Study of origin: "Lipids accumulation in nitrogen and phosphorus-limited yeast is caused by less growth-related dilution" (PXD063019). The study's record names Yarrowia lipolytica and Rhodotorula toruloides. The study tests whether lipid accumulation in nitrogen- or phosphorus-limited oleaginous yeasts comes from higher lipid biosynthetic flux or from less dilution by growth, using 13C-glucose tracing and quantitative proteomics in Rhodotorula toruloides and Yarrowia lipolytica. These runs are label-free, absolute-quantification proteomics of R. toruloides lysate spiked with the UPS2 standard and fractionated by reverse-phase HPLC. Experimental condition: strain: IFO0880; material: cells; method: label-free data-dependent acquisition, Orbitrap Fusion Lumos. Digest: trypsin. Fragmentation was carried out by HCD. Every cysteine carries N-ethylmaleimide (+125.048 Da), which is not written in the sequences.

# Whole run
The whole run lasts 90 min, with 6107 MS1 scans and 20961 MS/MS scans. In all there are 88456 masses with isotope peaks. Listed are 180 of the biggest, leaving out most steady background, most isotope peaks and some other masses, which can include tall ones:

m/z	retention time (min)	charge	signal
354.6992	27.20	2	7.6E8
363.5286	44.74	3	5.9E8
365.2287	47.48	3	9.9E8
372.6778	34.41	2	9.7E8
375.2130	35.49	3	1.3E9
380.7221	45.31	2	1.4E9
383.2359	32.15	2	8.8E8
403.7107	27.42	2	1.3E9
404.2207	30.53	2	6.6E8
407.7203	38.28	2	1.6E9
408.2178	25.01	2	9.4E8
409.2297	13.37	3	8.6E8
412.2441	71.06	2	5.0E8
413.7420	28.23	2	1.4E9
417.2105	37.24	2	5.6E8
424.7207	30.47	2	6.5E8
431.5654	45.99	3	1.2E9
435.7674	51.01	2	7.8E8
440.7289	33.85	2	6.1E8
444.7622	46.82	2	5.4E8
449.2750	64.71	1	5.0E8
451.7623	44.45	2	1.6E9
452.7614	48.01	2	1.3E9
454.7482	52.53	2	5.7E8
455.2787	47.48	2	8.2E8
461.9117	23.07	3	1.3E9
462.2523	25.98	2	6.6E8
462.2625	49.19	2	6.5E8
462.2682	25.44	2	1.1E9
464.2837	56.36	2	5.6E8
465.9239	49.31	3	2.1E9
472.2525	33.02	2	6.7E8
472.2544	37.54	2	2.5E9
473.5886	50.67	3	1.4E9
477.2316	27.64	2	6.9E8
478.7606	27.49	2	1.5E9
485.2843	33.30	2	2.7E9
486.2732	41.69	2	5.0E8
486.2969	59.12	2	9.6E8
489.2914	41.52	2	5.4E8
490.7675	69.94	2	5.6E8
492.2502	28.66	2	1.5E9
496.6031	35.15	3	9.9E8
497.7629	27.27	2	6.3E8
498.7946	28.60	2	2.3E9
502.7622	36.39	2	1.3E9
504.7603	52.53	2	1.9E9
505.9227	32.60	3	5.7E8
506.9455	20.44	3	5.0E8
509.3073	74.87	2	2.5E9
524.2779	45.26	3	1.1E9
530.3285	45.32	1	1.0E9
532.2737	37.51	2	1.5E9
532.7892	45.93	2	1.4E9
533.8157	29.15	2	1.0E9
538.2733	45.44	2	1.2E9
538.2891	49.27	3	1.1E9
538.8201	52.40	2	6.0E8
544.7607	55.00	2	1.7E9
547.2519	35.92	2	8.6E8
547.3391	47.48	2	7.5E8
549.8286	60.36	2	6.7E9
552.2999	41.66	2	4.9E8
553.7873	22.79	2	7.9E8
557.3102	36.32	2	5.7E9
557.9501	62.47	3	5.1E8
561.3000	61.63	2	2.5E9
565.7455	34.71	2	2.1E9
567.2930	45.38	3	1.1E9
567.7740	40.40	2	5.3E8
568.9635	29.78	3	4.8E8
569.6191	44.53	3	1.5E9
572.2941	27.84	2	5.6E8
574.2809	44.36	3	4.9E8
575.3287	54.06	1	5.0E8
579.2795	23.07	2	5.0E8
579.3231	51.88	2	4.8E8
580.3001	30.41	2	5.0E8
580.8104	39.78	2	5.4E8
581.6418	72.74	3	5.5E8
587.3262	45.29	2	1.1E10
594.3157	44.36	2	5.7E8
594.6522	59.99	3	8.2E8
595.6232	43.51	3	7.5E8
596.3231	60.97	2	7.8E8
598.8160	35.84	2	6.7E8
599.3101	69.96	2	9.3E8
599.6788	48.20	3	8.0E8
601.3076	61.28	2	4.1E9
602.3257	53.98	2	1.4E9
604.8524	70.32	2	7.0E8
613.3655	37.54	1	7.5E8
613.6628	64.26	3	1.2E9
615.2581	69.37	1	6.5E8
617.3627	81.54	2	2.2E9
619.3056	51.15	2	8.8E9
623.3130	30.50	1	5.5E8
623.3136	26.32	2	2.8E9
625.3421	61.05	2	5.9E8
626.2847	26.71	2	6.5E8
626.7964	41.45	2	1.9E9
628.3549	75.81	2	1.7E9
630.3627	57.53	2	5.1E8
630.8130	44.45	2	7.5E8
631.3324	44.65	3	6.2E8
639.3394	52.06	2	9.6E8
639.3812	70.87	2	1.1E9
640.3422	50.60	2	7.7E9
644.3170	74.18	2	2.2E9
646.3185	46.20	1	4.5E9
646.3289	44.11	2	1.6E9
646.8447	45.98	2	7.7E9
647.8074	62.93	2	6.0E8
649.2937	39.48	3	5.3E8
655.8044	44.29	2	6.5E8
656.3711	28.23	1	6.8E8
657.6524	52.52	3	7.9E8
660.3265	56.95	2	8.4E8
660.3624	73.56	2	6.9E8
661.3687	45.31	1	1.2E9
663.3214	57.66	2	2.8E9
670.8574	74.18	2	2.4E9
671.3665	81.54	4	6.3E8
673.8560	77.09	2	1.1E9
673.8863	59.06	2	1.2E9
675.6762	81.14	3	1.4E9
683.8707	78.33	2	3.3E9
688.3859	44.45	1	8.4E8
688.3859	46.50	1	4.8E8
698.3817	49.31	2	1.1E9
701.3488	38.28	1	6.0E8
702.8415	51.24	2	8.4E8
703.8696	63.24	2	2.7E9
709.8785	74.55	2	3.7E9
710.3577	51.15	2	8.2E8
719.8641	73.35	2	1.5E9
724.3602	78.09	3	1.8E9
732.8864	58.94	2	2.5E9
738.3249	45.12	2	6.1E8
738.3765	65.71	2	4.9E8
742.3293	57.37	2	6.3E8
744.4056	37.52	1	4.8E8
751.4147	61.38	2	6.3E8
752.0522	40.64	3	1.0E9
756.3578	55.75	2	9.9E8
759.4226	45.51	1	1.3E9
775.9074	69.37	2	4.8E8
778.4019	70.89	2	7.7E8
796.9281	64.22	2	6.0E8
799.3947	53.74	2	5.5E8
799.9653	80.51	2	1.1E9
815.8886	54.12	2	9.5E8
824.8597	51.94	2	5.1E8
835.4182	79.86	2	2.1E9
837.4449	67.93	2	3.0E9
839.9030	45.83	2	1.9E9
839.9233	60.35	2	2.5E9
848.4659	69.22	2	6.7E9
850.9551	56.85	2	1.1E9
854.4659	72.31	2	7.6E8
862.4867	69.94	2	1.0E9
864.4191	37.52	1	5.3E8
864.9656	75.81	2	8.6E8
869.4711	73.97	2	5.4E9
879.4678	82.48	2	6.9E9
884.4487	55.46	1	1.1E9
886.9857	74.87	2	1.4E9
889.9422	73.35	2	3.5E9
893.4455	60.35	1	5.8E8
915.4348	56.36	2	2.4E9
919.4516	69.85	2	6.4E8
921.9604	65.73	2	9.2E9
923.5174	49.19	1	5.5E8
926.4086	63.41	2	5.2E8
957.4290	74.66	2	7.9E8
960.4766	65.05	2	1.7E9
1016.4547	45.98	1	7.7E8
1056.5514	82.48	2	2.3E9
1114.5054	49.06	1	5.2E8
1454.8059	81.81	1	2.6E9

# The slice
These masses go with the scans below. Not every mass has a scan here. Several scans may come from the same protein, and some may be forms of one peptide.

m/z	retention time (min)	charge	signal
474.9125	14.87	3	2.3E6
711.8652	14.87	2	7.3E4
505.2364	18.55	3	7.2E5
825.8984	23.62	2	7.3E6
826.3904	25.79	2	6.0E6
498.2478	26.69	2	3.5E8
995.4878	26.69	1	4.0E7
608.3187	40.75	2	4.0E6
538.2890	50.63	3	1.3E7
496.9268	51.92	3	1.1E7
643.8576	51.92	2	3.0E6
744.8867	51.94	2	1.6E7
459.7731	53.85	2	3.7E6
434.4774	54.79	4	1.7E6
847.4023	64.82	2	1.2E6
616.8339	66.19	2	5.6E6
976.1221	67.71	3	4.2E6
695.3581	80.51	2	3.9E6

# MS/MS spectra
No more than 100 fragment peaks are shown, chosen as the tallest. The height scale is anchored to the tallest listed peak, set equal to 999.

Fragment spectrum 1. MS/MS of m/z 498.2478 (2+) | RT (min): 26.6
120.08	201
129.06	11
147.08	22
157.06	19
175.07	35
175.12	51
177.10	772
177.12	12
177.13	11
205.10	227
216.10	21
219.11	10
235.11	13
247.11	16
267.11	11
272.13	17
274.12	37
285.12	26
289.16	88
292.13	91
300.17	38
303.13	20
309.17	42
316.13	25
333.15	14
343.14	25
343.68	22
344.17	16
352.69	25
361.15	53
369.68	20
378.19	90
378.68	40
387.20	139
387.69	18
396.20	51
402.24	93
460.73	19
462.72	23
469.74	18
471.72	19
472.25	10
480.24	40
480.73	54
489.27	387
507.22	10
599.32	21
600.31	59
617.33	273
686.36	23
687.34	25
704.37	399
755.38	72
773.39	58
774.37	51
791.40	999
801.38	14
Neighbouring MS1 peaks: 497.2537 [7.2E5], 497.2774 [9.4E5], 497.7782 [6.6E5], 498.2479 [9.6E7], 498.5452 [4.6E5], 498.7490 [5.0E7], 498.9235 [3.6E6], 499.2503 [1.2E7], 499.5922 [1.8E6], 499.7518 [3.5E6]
What each peak is: y1 (175.12), y2 (289.16), y3 (402.24), y4 (489.27), y5 (617.33), y5^2 (309.17), y6 (704.37), y6^2 (352.69), y7 (791.40), y7^2 (396.20), y8^2 (469.74), b2 (205.10), b3 (292.13), b5 (507.22), y2-NH3 (272.13), y4-NH3 (472.25), y5-H2O (599.32), y5-NH3 (600.31), y5-H2O^2 (300.17), y6-H2O (686.36), y6-NH3 (687.34), y6-H2O^2 (343.68), y6-NH3^2 (344.17), y7-H2O (773.39), y7-NH3 (774.37), y7-H2O^2 (387.20), y7-NH3^2 (387.69), y8-H2O^2 (460.73), b3-H2O (274.12), b4-H2O (361.15), a2 (177.10), internal SS-CO (147.08), internal SS-H2O (157.06), internal SS (175.07), internal SQ (216.10), internal FS (235.11), internal SSQ-H2O (285.12), internal SSQ (303.13), immonium F (120.08)
Match: GFSSQSLNR
Confidence: almost certain
Protein: Phosphotransferase (RHTO0S_05e07668g, A0A061B1D7)

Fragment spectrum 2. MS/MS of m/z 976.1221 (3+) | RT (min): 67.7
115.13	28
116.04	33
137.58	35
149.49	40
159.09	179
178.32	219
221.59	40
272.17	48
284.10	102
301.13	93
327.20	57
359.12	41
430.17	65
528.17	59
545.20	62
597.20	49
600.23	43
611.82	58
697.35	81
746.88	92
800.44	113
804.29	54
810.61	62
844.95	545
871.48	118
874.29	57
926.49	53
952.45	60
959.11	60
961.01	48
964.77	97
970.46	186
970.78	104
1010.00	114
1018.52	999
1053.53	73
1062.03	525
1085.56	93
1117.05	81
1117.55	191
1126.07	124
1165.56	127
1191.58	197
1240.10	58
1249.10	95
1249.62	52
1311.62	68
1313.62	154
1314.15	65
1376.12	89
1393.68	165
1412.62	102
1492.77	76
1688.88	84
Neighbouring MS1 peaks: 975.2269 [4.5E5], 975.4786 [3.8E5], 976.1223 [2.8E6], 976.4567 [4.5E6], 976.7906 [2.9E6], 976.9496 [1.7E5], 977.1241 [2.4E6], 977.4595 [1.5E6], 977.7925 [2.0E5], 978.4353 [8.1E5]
What each peak is: y2 (272.17), y7 (800.44), y8 (871.48), y10 (1085.56), y11^2 (611.82), y13 (1393.68), y13^2 (697.35), y14 (1492.77), y14^2 (746.88), y16 (1688.88), y16^2 (844.95), y17^2 (926.49), y19^2 (1018.52), y20^2 (1062.03), y21^2 (1126.07), y22^2 (1191.58), y23^2 (1249.10), y24^2 (1313.62), b2 (301.13), b3 (430.17), b4 (545.20), b6 (804.29), y18-H2O^2 (961.01), y19-NH3^2 (1010.00), y20-NH3^2 (1053.53), y21-H2O^2 (1117.05), y21-NH3^2 (1117.55), y23-H2O^2 (1240.10), b2-NH3 (284.10), b4-NH3 (528.17), b7-NH3 (874.29), prec-NH3^3 (970.46), internal NED (359.12), immonium W (159.09)
Match: WNEDMQSPSYPVVGNHDVAPVNAFPR
Confidence: almost certain
Protein: BY PROTMAP: gi|472585705|gb|EMS23256.1| sphingomyelin phosphodiesterase [Rhodosporidium toruloides NP11] gi|647400608|emb|CDR46236.1| RHTO0S12e01882g1_1 [Rhodosporidium toruloides] (FGENESH: predicted gene_14.176, A0A0K3CQL2)

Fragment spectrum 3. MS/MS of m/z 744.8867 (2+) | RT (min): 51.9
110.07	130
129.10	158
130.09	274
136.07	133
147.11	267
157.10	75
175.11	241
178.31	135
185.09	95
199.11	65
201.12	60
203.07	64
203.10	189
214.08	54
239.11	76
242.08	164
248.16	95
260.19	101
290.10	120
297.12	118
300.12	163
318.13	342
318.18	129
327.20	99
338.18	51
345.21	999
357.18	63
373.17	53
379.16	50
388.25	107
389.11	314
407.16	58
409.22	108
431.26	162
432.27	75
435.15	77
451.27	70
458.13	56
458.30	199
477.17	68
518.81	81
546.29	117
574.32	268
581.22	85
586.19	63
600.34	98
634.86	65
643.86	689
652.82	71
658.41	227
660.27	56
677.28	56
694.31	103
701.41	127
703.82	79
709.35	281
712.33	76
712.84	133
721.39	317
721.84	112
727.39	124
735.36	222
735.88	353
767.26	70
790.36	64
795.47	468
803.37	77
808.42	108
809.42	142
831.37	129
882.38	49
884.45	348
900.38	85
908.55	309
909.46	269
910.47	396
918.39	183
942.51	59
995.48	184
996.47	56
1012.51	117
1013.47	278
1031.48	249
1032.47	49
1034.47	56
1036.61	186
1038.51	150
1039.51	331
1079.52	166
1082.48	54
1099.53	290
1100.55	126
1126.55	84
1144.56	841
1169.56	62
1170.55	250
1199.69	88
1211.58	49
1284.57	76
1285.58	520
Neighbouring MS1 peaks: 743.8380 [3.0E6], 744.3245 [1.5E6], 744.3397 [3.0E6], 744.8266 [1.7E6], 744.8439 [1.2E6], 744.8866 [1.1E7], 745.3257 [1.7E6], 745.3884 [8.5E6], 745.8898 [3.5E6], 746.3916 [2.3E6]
What each peak is: y1 (147.11), y2 (248.16), y3 (345.21), y4 (458.30), y6 (658.41), y7 (795.47), y8 (908.55), y9 (1036.61), y9^2 (518.81), y10 (1199.69), y10^2 (600.34), y11^2 (643.86), b2 (203.07), b3 (290.10), b5 (581.22), b6 (694.31), b7 (831.37), b8 (918.39), b9 (1031.48), b10 (1144.56), y1-H2O (129.10), y1-NH3 (130.09), y3-H2O (327.20), y11-H2O^2 (634.86), b4-H2O (435.15), b6-NH3 (677.28), b8-H2O (900.38), b9-H2O (1013.47), b10-H2O (1126.55), a7 (803.37), prec-H2O^2 (735.88), internal PT (199.11), internal SI (201.12), internal LHS (338.18), internal SYQ (379.16), internal LHSI (451.27), immonium H (110.07), immonium Y (136.07)
Match: SDSYQLHSILPTK
Confidence: almost certain
Protein: 26S proteasome regulatory subunit 8 homolog (FGENESH: predicted gene_3.392, A0A0K3CC06)
Looks chimeric with: TTDMETVYDLGNK, 2+, precursor 743.84. Ions: b2 (203.10), b3 (318.13), y3 (318.18), y4 (431.26), y5 (546.29), y6 (709.35), y7 (808.42), y8 (909.46), y9 (1038.51), y11 (1284.57)

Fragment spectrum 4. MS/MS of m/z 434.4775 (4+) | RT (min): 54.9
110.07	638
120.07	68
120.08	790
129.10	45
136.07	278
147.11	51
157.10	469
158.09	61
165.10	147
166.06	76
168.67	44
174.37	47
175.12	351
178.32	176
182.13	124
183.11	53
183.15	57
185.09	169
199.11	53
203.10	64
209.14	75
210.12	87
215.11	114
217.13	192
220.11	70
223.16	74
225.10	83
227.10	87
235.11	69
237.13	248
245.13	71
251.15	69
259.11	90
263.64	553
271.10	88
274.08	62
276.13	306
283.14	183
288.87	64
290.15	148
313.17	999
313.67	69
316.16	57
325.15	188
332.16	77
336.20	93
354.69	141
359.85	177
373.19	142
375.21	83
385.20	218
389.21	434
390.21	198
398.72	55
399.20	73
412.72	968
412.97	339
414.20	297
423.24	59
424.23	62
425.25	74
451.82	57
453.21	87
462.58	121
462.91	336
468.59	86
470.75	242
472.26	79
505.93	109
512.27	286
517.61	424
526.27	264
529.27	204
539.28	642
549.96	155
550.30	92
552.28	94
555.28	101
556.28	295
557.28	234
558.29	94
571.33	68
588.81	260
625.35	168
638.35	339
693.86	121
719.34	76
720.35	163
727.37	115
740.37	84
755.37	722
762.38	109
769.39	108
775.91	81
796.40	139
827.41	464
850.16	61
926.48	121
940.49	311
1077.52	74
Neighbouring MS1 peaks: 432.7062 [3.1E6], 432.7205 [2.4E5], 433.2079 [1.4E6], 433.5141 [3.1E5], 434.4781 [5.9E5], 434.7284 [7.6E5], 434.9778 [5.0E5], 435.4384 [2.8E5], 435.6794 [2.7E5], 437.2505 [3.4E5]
What each peak is: y1 (175.12), y2 (290.15), y3 (389.21), y4 (526.27), y4^2 (263.64), y5 (625.35), y5^2 (313.17), y6 (740.37), y7 (827.41), y7^2 (414.20), y8 (940.49), y8^2 (470.75), y9^2 (539.28), y9^3 (359.85), y10^2 (588.81), y11^2 (638.35), y12^3 (468.59), y13^2 (775.91), y13^3 (517.61), y14^3 (549.96), y14^4 (412.72), b2 (185.09), b3 (332.16), y1-NH3 (158.09), y12-NH3^2 (693.86), a2 (157.10), internal VH-CO (209.14), internal PF-CO (217.13), internal HI-CO (223.16), internal VH (237.13), internal PF (245.13), internal HI (251.15), internal FQ (276.13), internal VVH (336.20), internal PFQ (373.19), internal FQV (375.21), internal HISD (453.21), internal PFQV (472.26), internal PFQVV (571.33), immonium H (110.07), immonium F (120.08), y14^4 13C (412.97)
Match: SPFQVVHISDVHVDR
Confidence: almost certain
Protein: BY PROTMAP: gi|472585705|gb|EMS23256.1| sphingomyelin phosphodiesterase [Rhodosporidium toruloides NP11] gi|647400608|emb|CDR46236.1| RHTO0S12e01882g1_1 [Rhodosporidium toruloides] (FGENESH: predicted gene_14.176, A0A0K3CQL2)

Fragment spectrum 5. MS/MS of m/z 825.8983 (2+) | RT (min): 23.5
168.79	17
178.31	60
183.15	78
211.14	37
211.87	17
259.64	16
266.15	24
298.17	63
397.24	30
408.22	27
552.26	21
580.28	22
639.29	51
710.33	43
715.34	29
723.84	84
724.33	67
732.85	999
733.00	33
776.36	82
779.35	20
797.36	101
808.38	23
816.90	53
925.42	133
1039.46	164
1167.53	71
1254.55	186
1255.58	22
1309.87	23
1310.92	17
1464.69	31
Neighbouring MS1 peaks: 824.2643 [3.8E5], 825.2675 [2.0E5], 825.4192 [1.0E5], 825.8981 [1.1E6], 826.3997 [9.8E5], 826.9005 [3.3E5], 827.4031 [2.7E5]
What each peak is: y6 (552.26), y7 (639.29), y8 (710.33), y9 (797.36), y11 (925.42), y12 (1039.46), y13 (1167.53), y14 (1254.55), y16 (1464.69), y16^2 (732.85), y17^2 (776.36), b4 (397.24), y9-H2O (779.35), y16-H2O^2 (723.84), y16-NH3^2 (724.33), b3-H2O (266.15), b14-H2O (1255.58), prec-H2O^2 (816.90), internal PL-CO (183.15), internal PL (211.14), internal SPL (298.17)
Match: VSPLSQNGASASSSSGSK
Confidence: almost certain
Protein: BY PROTMAP: gi|647400664|emb|CDR46331.1| RHTO0S12e03180g1_1 [Rhodosporidium toruloides] (FGENESH: predicted gene_14.133, A0A0K3CPV3)

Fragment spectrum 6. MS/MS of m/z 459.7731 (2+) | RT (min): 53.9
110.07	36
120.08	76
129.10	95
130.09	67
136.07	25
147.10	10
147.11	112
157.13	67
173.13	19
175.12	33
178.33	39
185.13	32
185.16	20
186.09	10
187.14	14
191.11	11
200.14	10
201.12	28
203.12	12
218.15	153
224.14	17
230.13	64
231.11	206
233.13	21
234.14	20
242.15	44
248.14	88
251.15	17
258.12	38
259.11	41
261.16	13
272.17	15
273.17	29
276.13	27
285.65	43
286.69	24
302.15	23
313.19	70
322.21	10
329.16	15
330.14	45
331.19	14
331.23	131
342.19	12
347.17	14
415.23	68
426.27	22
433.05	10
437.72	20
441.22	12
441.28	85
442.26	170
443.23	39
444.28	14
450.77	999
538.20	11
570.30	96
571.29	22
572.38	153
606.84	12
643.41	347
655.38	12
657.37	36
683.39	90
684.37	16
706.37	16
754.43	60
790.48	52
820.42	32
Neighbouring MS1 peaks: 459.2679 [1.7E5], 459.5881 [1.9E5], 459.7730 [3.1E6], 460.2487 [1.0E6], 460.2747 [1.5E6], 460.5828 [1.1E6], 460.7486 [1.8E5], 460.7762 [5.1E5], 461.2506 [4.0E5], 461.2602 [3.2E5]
What each peak is: y1 (147.11), y2 (218.15), y3 (331.23), y5 (572.38), y5^2 (286.69), y6 (643.41), y6^2 (322.21), y7 (790.48), b2 (276.13), b3 (347.17), y1-H2O (129.10), y1-NH3 (130.09), y2-H2O (200.14), y2-NH3 (201.12), y4-H2O (441.28), y4-NH3 (442.26), b2-H2O (258.12), b2-NH3 (259.11), b3-H2O (329.16), b3-NH3 (330.14), b4-NH3 (443.23), b5-H2O (570.30), b6-H2O (683.39), b6-NH3 (684.37), b7-H2O (754.43), a2 (248.14), prec-H2O^2 (450.77), internal AI-CO (157.13), internal AI (185.13), internal IQ (242.15), internal AIQ (313.19), internal AIQL (426.27), immonium F (120.08)
Match: QFAIQLAK
Confidence: almost certain
Protein: Inositol-1-monophosphatase (Rt10032_c03g1675, A0A511KB96)

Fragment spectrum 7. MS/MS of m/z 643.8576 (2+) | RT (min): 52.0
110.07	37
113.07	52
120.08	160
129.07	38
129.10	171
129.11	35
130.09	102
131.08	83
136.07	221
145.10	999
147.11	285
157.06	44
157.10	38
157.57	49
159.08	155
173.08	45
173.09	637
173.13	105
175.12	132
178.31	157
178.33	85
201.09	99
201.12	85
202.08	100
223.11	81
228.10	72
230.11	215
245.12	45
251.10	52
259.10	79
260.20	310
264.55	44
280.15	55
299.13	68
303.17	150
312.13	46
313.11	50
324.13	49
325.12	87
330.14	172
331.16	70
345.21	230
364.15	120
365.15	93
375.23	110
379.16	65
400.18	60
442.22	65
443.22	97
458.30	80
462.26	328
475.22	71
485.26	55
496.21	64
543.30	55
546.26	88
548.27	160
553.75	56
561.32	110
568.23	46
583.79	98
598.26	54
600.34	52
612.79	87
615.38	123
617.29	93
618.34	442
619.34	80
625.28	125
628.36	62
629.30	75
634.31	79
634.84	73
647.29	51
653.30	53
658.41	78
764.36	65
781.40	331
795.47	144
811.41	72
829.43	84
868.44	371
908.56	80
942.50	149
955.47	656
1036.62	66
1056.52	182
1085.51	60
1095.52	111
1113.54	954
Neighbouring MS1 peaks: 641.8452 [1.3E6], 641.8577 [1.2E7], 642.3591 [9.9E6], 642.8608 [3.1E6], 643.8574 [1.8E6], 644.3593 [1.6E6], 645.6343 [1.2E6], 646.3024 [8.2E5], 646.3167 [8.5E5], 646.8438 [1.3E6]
Against scan 3, the neutral mass is about 202.06 Da lighter. The two peak together, so the shorter may have broken off the longer in the ion source. Recurring here: that scan's y1, y3, y4, y6, y7, y8, y9 and y10^2. Moved by the same mass: scan 3's b5 to 379.16 (b3 here), b7 to 629.30 (b5 here), b9 to 829.43 (b7 here), b10 to 942.50 (b8 here).
What each peak is: y1 (147.11), y3 (345.21), y4 (458.30), y6 (658.41), y7 (795.47), y8 (908.56), y9 (1036.62), y10^2 (600.34), b2 (251.10), b3 (379.16), b5 (629.30), b7 (829.43), b8 (942.50), y1-H2O (129.10), y1-NH3 (130.09), b4-NH3 (475.22), b7-H2O (811.41), a2 (223.11), prec-H2O^2 (634.84), immonium H (110.07), immonium Y (136.07)
Match: SYQLHSILPTK
Confidence: almost certain
Protein: 26S proteasome regulatory subunit 8 homolog (FGENESH: predicted gene_3.392, A0A0K3CC06)

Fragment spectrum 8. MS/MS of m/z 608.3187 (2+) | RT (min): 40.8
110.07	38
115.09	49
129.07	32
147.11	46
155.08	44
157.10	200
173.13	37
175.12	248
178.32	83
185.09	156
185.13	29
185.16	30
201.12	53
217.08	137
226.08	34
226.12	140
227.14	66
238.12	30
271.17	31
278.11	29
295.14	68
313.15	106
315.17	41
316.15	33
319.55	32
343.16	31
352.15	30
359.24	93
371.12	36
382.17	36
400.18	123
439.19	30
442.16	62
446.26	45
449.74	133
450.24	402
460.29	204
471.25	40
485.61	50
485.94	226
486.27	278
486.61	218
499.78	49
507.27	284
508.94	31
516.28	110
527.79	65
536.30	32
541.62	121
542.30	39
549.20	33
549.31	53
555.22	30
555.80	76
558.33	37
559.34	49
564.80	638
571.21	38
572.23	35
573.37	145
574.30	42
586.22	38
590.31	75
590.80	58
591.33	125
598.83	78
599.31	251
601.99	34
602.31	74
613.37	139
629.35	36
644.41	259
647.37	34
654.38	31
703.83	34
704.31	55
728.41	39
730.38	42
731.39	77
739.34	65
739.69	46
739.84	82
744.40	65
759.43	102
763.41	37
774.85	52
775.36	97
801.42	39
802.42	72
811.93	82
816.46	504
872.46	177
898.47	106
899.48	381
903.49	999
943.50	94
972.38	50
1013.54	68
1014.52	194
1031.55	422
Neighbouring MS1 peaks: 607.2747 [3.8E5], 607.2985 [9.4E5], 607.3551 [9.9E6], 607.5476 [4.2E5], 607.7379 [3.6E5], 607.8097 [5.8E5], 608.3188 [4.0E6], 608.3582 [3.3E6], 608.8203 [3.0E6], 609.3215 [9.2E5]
What each peak is: y1 (175.12), y3 (359.24), y4 (460.29), y5 (573.37), y6 (644.41), y7 (759.43), y8 (816.46), y9 (903.49), y10 (1031.55), y10^2 (516.28), y11^2 (564.80), b2 (185.09), b3 (313.15), b4 (400.18), b6 (572.23), y2-NH3 (271.17), y10-H2O (1013.54), y10-NH3 (1014.52), y10-H2O^2 (507.27), y11-H2O^2 (555.80), b3-H2O (295.14), b4-H2O (382.17), b5-H2O (439.19), a2 (157.10), prec-H2O^2 (599.31), internal AL (185.13), internal PQ (226.12)
Match: SPQSGDALTAIR
Confidence: almost certain
Protein: Phosphotransferase (RHTO0S_05e07668g, A0A061B1D7)

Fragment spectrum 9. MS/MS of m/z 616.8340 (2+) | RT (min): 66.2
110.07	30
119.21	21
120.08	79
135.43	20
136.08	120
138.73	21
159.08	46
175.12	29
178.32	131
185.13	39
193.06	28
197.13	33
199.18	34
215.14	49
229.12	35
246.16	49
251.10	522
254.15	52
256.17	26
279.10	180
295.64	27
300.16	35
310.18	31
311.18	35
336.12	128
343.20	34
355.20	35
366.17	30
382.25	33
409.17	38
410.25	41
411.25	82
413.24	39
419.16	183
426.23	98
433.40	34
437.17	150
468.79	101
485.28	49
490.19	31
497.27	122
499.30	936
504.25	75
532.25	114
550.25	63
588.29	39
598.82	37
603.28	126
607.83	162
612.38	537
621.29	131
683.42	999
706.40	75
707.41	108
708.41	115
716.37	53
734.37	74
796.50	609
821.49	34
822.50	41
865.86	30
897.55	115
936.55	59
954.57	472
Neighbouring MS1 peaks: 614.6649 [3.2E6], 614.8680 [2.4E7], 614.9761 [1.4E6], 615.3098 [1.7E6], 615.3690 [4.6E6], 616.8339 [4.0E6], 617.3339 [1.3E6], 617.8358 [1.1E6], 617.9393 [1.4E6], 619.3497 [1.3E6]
What each peak is: y1 (175.12), y2 (246.16), y5 (499.30), y6 (612.38), y7 (683.42), y8 (796.50), y9 (897.55), y10 (954.57), b2 (279.10), b3 (336.12), b4 (437.17), b5 (550.25), b6 (621.29), b7 (734.37), y10-H2O (936.55), y10-H2O^2 (468.79), b4-H2O (419.16), b6-H2O (603.28), b7-H2O (716.37), a2 (251.10), a4 (409.17), prec-H2O^2 (607.83), internal GT (159.08), internal LA (185.13), internal TL-H2O (197.13), internal TL (215.14), internal PGV (254.15), internal GTLA (343.20), immonium Y (136.08)
Match: DYGTLALPGVAR
Confidence: almost certain
Protein: BY PROTMAP: gi|472585705|gb|EMS23256.1| sphingomyelin phosphodiesterase [Rhodosporidium toruloides NP11] gi|647400608|emb|CDR46236.1| RHTO0S12e01882g1_1 [Rhodosporidium toruloides] (FGENESH: predicted gene_14.176, A0A0K3CQL2)

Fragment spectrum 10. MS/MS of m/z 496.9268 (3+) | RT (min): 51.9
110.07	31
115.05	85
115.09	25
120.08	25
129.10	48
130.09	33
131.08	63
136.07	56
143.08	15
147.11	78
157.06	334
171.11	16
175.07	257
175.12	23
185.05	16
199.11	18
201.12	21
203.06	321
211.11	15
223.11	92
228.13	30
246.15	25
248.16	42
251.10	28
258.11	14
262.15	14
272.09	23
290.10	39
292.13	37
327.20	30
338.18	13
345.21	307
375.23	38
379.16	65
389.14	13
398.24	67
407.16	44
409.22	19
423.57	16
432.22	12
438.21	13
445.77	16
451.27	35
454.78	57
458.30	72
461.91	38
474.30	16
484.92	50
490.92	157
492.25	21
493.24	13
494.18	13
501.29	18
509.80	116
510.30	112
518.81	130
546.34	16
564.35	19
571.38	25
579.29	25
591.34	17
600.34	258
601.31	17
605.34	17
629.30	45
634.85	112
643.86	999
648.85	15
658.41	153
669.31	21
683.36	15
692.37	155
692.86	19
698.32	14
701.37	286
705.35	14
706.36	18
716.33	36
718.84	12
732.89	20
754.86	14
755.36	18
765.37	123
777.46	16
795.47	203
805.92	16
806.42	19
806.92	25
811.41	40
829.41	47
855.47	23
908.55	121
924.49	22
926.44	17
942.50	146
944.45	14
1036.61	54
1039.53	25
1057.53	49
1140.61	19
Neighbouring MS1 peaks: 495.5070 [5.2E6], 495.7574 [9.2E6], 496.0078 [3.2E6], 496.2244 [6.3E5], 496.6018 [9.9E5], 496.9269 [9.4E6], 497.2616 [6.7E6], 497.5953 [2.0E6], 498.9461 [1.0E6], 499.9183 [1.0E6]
The same neutral mass as scan 3, at another charge and at about the same time. Recurring here: scan 3's y4, y6, y7, y8, y9, y9^2, y10^2 and y11^2.
What each peak is: y1 (147.11), y2 (248.16), y3 (345.21), y4 (458.30), y5 (571.38), y6 (658.41), y7 (795.47), y7^2 (398.24), y8 (908.55), y8^2 (454.78), y9 (1036.61), y9^2 (518.81), y10^2 (600.34), y11^2 (643.86), y12^2 (701.37), b2 (203.06), b3 (290.10), y1-H2O (129.10), y1-NH3 (130.09), y3-H2O (327.20), y7-H2O (777.46), y8-H2O^2 (445.77), y9-H2O^2 (509.80), y9-NH3^2 (510.30), y10-H2O^2 (591.34), y11-H2O^2 (634.85), y12-H2O^2 (692.37), y12-NH3^2 (692.86), b2-H2O (185.05), b3-H2O (272.09), a2 (175.07), prec-H2O^3 (490.92), internal PT-CO (171.11), internal PT (199.11), internal SI (201.12), internal SY-CO (223.11), internal SY (251.10), internal YQ (292.13), internal LHS (338.18), internal SYQ (379.16), internal LHSI (451.27), internal SYQL (492.25), internal DSYQ (494.18), immonium H (110.07), immonium Y (136.07)
Match: SDSYQLHSILPTK
Confidence: almost certain
Protein: 26S proteasome regulatory subunit 8 homolog (FGENESH: predicted gene_3.392, A0A0K3CC06)

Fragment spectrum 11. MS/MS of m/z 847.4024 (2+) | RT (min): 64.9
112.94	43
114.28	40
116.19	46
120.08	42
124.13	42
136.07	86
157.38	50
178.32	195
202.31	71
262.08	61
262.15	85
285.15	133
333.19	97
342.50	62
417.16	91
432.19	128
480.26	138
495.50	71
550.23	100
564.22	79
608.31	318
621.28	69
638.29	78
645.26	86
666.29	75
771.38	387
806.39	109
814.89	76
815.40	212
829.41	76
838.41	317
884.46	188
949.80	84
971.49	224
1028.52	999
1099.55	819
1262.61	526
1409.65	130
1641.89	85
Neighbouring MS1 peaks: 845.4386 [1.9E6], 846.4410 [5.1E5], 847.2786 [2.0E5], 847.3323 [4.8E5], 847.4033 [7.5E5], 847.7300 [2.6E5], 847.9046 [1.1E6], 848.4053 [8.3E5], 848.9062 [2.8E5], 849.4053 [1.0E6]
What each peak is: none made
Match: no confident match

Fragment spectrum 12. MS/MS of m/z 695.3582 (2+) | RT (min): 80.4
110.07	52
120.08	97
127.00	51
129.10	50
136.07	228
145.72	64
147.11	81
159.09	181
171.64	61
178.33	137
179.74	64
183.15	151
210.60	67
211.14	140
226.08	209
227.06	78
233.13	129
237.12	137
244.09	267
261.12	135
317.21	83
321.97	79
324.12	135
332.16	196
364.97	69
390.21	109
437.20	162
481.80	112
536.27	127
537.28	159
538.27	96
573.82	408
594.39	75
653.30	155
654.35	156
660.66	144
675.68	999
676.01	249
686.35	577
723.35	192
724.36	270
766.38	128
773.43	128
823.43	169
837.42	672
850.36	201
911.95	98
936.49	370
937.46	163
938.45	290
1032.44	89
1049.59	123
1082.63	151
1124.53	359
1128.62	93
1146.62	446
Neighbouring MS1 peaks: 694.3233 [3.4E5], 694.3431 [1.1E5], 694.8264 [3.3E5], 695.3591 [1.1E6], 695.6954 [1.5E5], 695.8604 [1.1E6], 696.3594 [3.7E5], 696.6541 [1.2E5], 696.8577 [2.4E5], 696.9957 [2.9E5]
What each peak is: y1 (147.11), y5 (653.30), y6 (766.38), y7 (837.42), y8 (936.49), y9 (1049.59), y10 (1146.62), y10^2 (573.82), b2 (244.09), y1-H2O (129.10), y10-CH4SO (1082.63), y10-H2O (1128.62), b2-H2O (226.08), b2-NH3 (227.06), b3-NH3 (324.12), b4-NH3 (437.20), b5-NH3 (536.27), prec-H2O^2 (686.35)
Match: QDPLVALMM[+15.9949]VEK
Confidence: more likely than not
Competing matches: QDPLVALM[+15.9949]MVEK, less likely
Too few site-determining ions to place the modification firmly.
Protein: 26S proteasome regulatory subunit 8 homolog (FGENESH: predicted gene_3.392, A0A0K3CC06)

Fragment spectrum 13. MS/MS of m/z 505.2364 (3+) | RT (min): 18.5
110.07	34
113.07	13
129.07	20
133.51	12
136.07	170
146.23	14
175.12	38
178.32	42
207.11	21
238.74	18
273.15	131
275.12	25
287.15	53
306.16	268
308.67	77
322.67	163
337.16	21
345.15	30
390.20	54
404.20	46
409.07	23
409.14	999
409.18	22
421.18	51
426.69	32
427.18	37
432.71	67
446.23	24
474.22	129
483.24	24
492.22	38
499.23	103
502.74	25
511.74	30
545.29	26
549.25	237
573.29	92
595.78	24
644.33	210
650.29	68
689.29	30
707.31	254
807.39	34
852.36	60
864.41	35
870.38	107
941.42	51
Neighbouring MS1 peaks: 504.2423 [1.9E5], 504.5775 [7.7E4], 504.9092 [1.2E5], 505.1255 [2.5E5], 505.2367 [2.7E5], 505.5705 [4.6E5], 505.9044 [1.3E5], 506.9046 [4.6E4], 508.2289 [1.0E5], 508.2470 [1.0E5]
What each peak is: none made
Match: unassigned

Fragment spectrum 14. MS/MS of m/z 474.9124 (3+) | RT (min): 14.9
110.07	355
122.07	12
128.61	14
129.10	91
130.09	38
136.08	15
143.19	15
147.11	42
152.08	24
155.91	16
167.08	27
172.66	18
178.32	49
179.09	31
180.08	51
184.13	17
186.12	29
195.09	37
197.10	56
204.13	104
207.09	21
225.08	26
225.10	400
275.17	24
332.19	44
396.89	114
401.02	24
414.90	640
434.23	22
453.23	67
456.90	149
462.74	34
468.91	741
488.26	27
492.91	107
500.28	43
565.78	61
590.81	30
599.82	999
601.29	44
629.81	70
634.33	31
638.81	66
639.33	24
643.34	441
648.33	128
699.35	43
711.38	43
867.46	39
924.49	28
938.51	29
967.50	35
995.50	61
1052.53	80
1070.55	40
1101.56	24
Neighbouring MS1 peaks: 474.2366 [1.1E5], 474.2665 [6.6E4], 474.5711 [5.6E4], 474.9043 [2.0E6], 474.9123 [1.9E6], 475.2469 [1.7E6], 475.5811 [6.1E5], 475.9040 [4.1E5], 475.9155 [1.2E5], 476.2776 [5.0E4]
What each peak is: y1 (147.11), y2 (204.13), y3 (275.17), y4 (332.19), y6 (500.28), y8 (711.38), y10 (938.51), y12^2 (599.82), y13^2 (643.34), b2 (225.10), b13^2 (638.81), y1-H2O (129.10), y1-NH3 (130.09), y2-H2O (186.12), y13-H2O^2 (634.33), b2-H2O (207.09), b11-H2O^2 (565.78), b12-H2O^2 (601.29), b13-H2O^2 (629.81), a2 (197.10), prec-H2O^3 (468.91), internal PYAR (488.26), internal PYARPN (699.35), immonium H (110.07), immonium Y (136.08)
Match: HSPYARPNPAGAGK
Confidence: almost certain
Protein: BY PROTMAP: gi|342321617|gb|EGU13550.1| Proteophosphoglycan ppg4 [Rhodotorula glutinis ATCC 204091] (FGENESH: predicted gene_8.97, A0A0K3CMJ6)

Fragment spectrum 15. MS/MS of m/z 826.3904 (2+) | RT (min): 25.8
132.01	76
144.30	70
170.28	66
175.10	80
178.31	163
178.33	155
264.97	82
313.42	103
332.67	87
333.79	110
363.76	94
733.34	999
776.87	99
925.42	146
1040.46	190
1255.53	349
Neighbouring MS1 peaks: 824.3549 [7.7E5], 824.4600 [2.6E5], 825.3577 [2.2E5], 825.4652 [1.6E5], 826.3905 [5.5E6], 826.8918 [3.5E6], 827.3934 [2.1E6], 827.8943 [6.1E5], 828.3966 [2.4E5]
Compared with scan 5, the neutral mass is about 0.98 Da heavier. The peaks in common include scan 5's y11. Shifted by that mass, divided by the ion's charge: that scan's y12 to 1040.46, y14 to 1255.53, y16^2 to 733.34, y17^2 to 776.87.
What each peak is: y11 (925.42), y12 (1040.46), y14 (1255.53), y16^2 (733.34), y17^2 (776.87)
Match: VSPLSQN[+0.9840]GASASSSSGSK
Confidence: highly likely
Protein: BY PROTMAP: gi|647400664|emb|CDR46331.1| RHTO0S12e03180g1_1 [Rhodosporidium toruloides] (FGENESH: predicted gene_14.133, A0A0K3CPV3)

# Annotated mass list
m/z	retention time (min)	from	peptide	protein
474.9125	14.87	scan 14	HSPYARPNPAGAGK	BY PROTMAP: gi|342321617|gb|EGU13550.1| Proteophosphoglycan ppg4 [Rhodotorula glutinis ATCC 204091] (A0A0K3CMJ6)
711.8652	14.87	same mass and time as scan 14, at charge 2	HSPYARPNPAGAGK	BY PROTMAP: gi|342321617|gb|EGU13550.1| Proteophosphoglycan ppg4 [Rhodotorula glutinis ATCC 204091] (A0A0K3CMJ6)
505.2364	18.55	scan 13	unknown	-
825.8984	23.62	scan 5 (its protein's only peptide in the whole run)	VSPLSQNGASASSSSGSK	BY PROTMAP: gi|647400664|emb|CDR46331.1| RHTO0S12e03180g1_1 [Rhodosporidium toruloides] (A0A0K3CPV3) (rests on one peptide)
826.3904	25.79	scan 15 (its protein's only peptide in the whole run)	VSPLSQN[+0.9840]GASASSSSGSK	BY PROTMAP: gi|647400664|emb|CDR46331.1| RHTO0S12e03180g1_1 [Rhodosporidium toruloides] (A0A0K3CPV3) (rests on one peptide)
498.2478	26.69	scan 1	GFSSQSLNR	Phosphotransferase (A0A061B1D7)
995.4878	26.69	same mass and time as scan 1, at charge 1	GFSSQSLNR	Phosphotransferase (A0A061B1D7)
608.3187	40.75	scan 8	SPQSGDALTAIR	Phosphotransferase (A0A061B1D7)
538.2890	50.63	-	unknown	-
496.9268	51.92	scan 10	SDSYQLHSILPTK	26S proteasome regulatory subunit 8 homolog (A0A0K3CC06)
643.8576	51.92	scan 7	SYQLHSILPTK	26S proteasome regulatory subunit 8 homolog (A0A0K3CC06)
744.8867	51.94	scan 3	SDSYQLHSILPTK	26S proteasome regulatory subunit 8 homolog (A0A0K3CC06)
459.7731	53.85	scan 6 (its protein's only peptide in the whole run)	QFAIQLAK	Inositol-1-monophosphatase (A0A511KB96) (rests on one peptide)
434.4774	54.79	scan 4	SPFQVVHISDVHVDR	BY PROTMAP: gi|472585705|gb|EMS23256.1| sphingomyelin phosphodiesterase [Rhodosporidium toruloides NP11] gi|647400608|emb|CDR46236.1| RHTO0S12e01882g1_1 [Rhodosporidium toruloides] (A0A0K3CQL2)
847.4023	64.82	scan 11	unknown	-
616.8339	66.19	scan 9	DYGTLALPGVAR	BY PROTMAP: gi|472585705|gb|EMS23256.1| sphingomyelin phosphodiesterase [Rhodosporidium toruloides NP11] gi|647400608|emb|CDR46236.1| RHTO0S12e01882g1_1 [Rhodosporidium toruloides] (A0A0K3CQL2)
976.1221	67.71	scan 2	WNEDMQSPSYPVVGNHDVAPVNAFPR	BY PROTMAP: gi|472585705|gb|EMS23256.1| sphingomyelin phosphodiesterase [Rhodosporidium toruloides NP11] gi|647400608|emb|CDR46236.1| RHTO0S12e01882g1_1 [Rhodosporidium toruloides] (A0A0K3CQL2)
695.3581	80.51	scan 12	QDPLVALMM[+15.9949]VEK (site uncertain)	26S proteasome regulatory subunit 8 homolog (A0A0K3CC06)

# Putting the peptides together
- Scans 1 and 8: 2 peptides of Phosphotransferase (RHTO0S_05e07668g, A0A061B1D7). These scans cover residues 336-344 and 364-375 of its 504 residues.
- Scans 2, 4 and 9: 3 peptides of BY PROTMAP: gi|472585705|gb|EMS23256.1| sphingomyelin phosphodiesterase [Rhodosporidium toruloides NP11] gi|647400608|emb|CDR46236.1| RHTO0S12e01882g1_1 [Rhodosporidium toruloides] (FGENESH: predicted gene_14.176, A0A0K3CQL2). These scans cover residues 243-257, 347-372 and 735-746 of its 785 residues.
- Scans 3, 7, 10 and 12: 3 peptides of 26S proteasome regulatory subunit 8 homolog (FGENESH: predicted gene_3.392, A0A0K3CC06). These scans cover residues 120-144 of its 409 residues.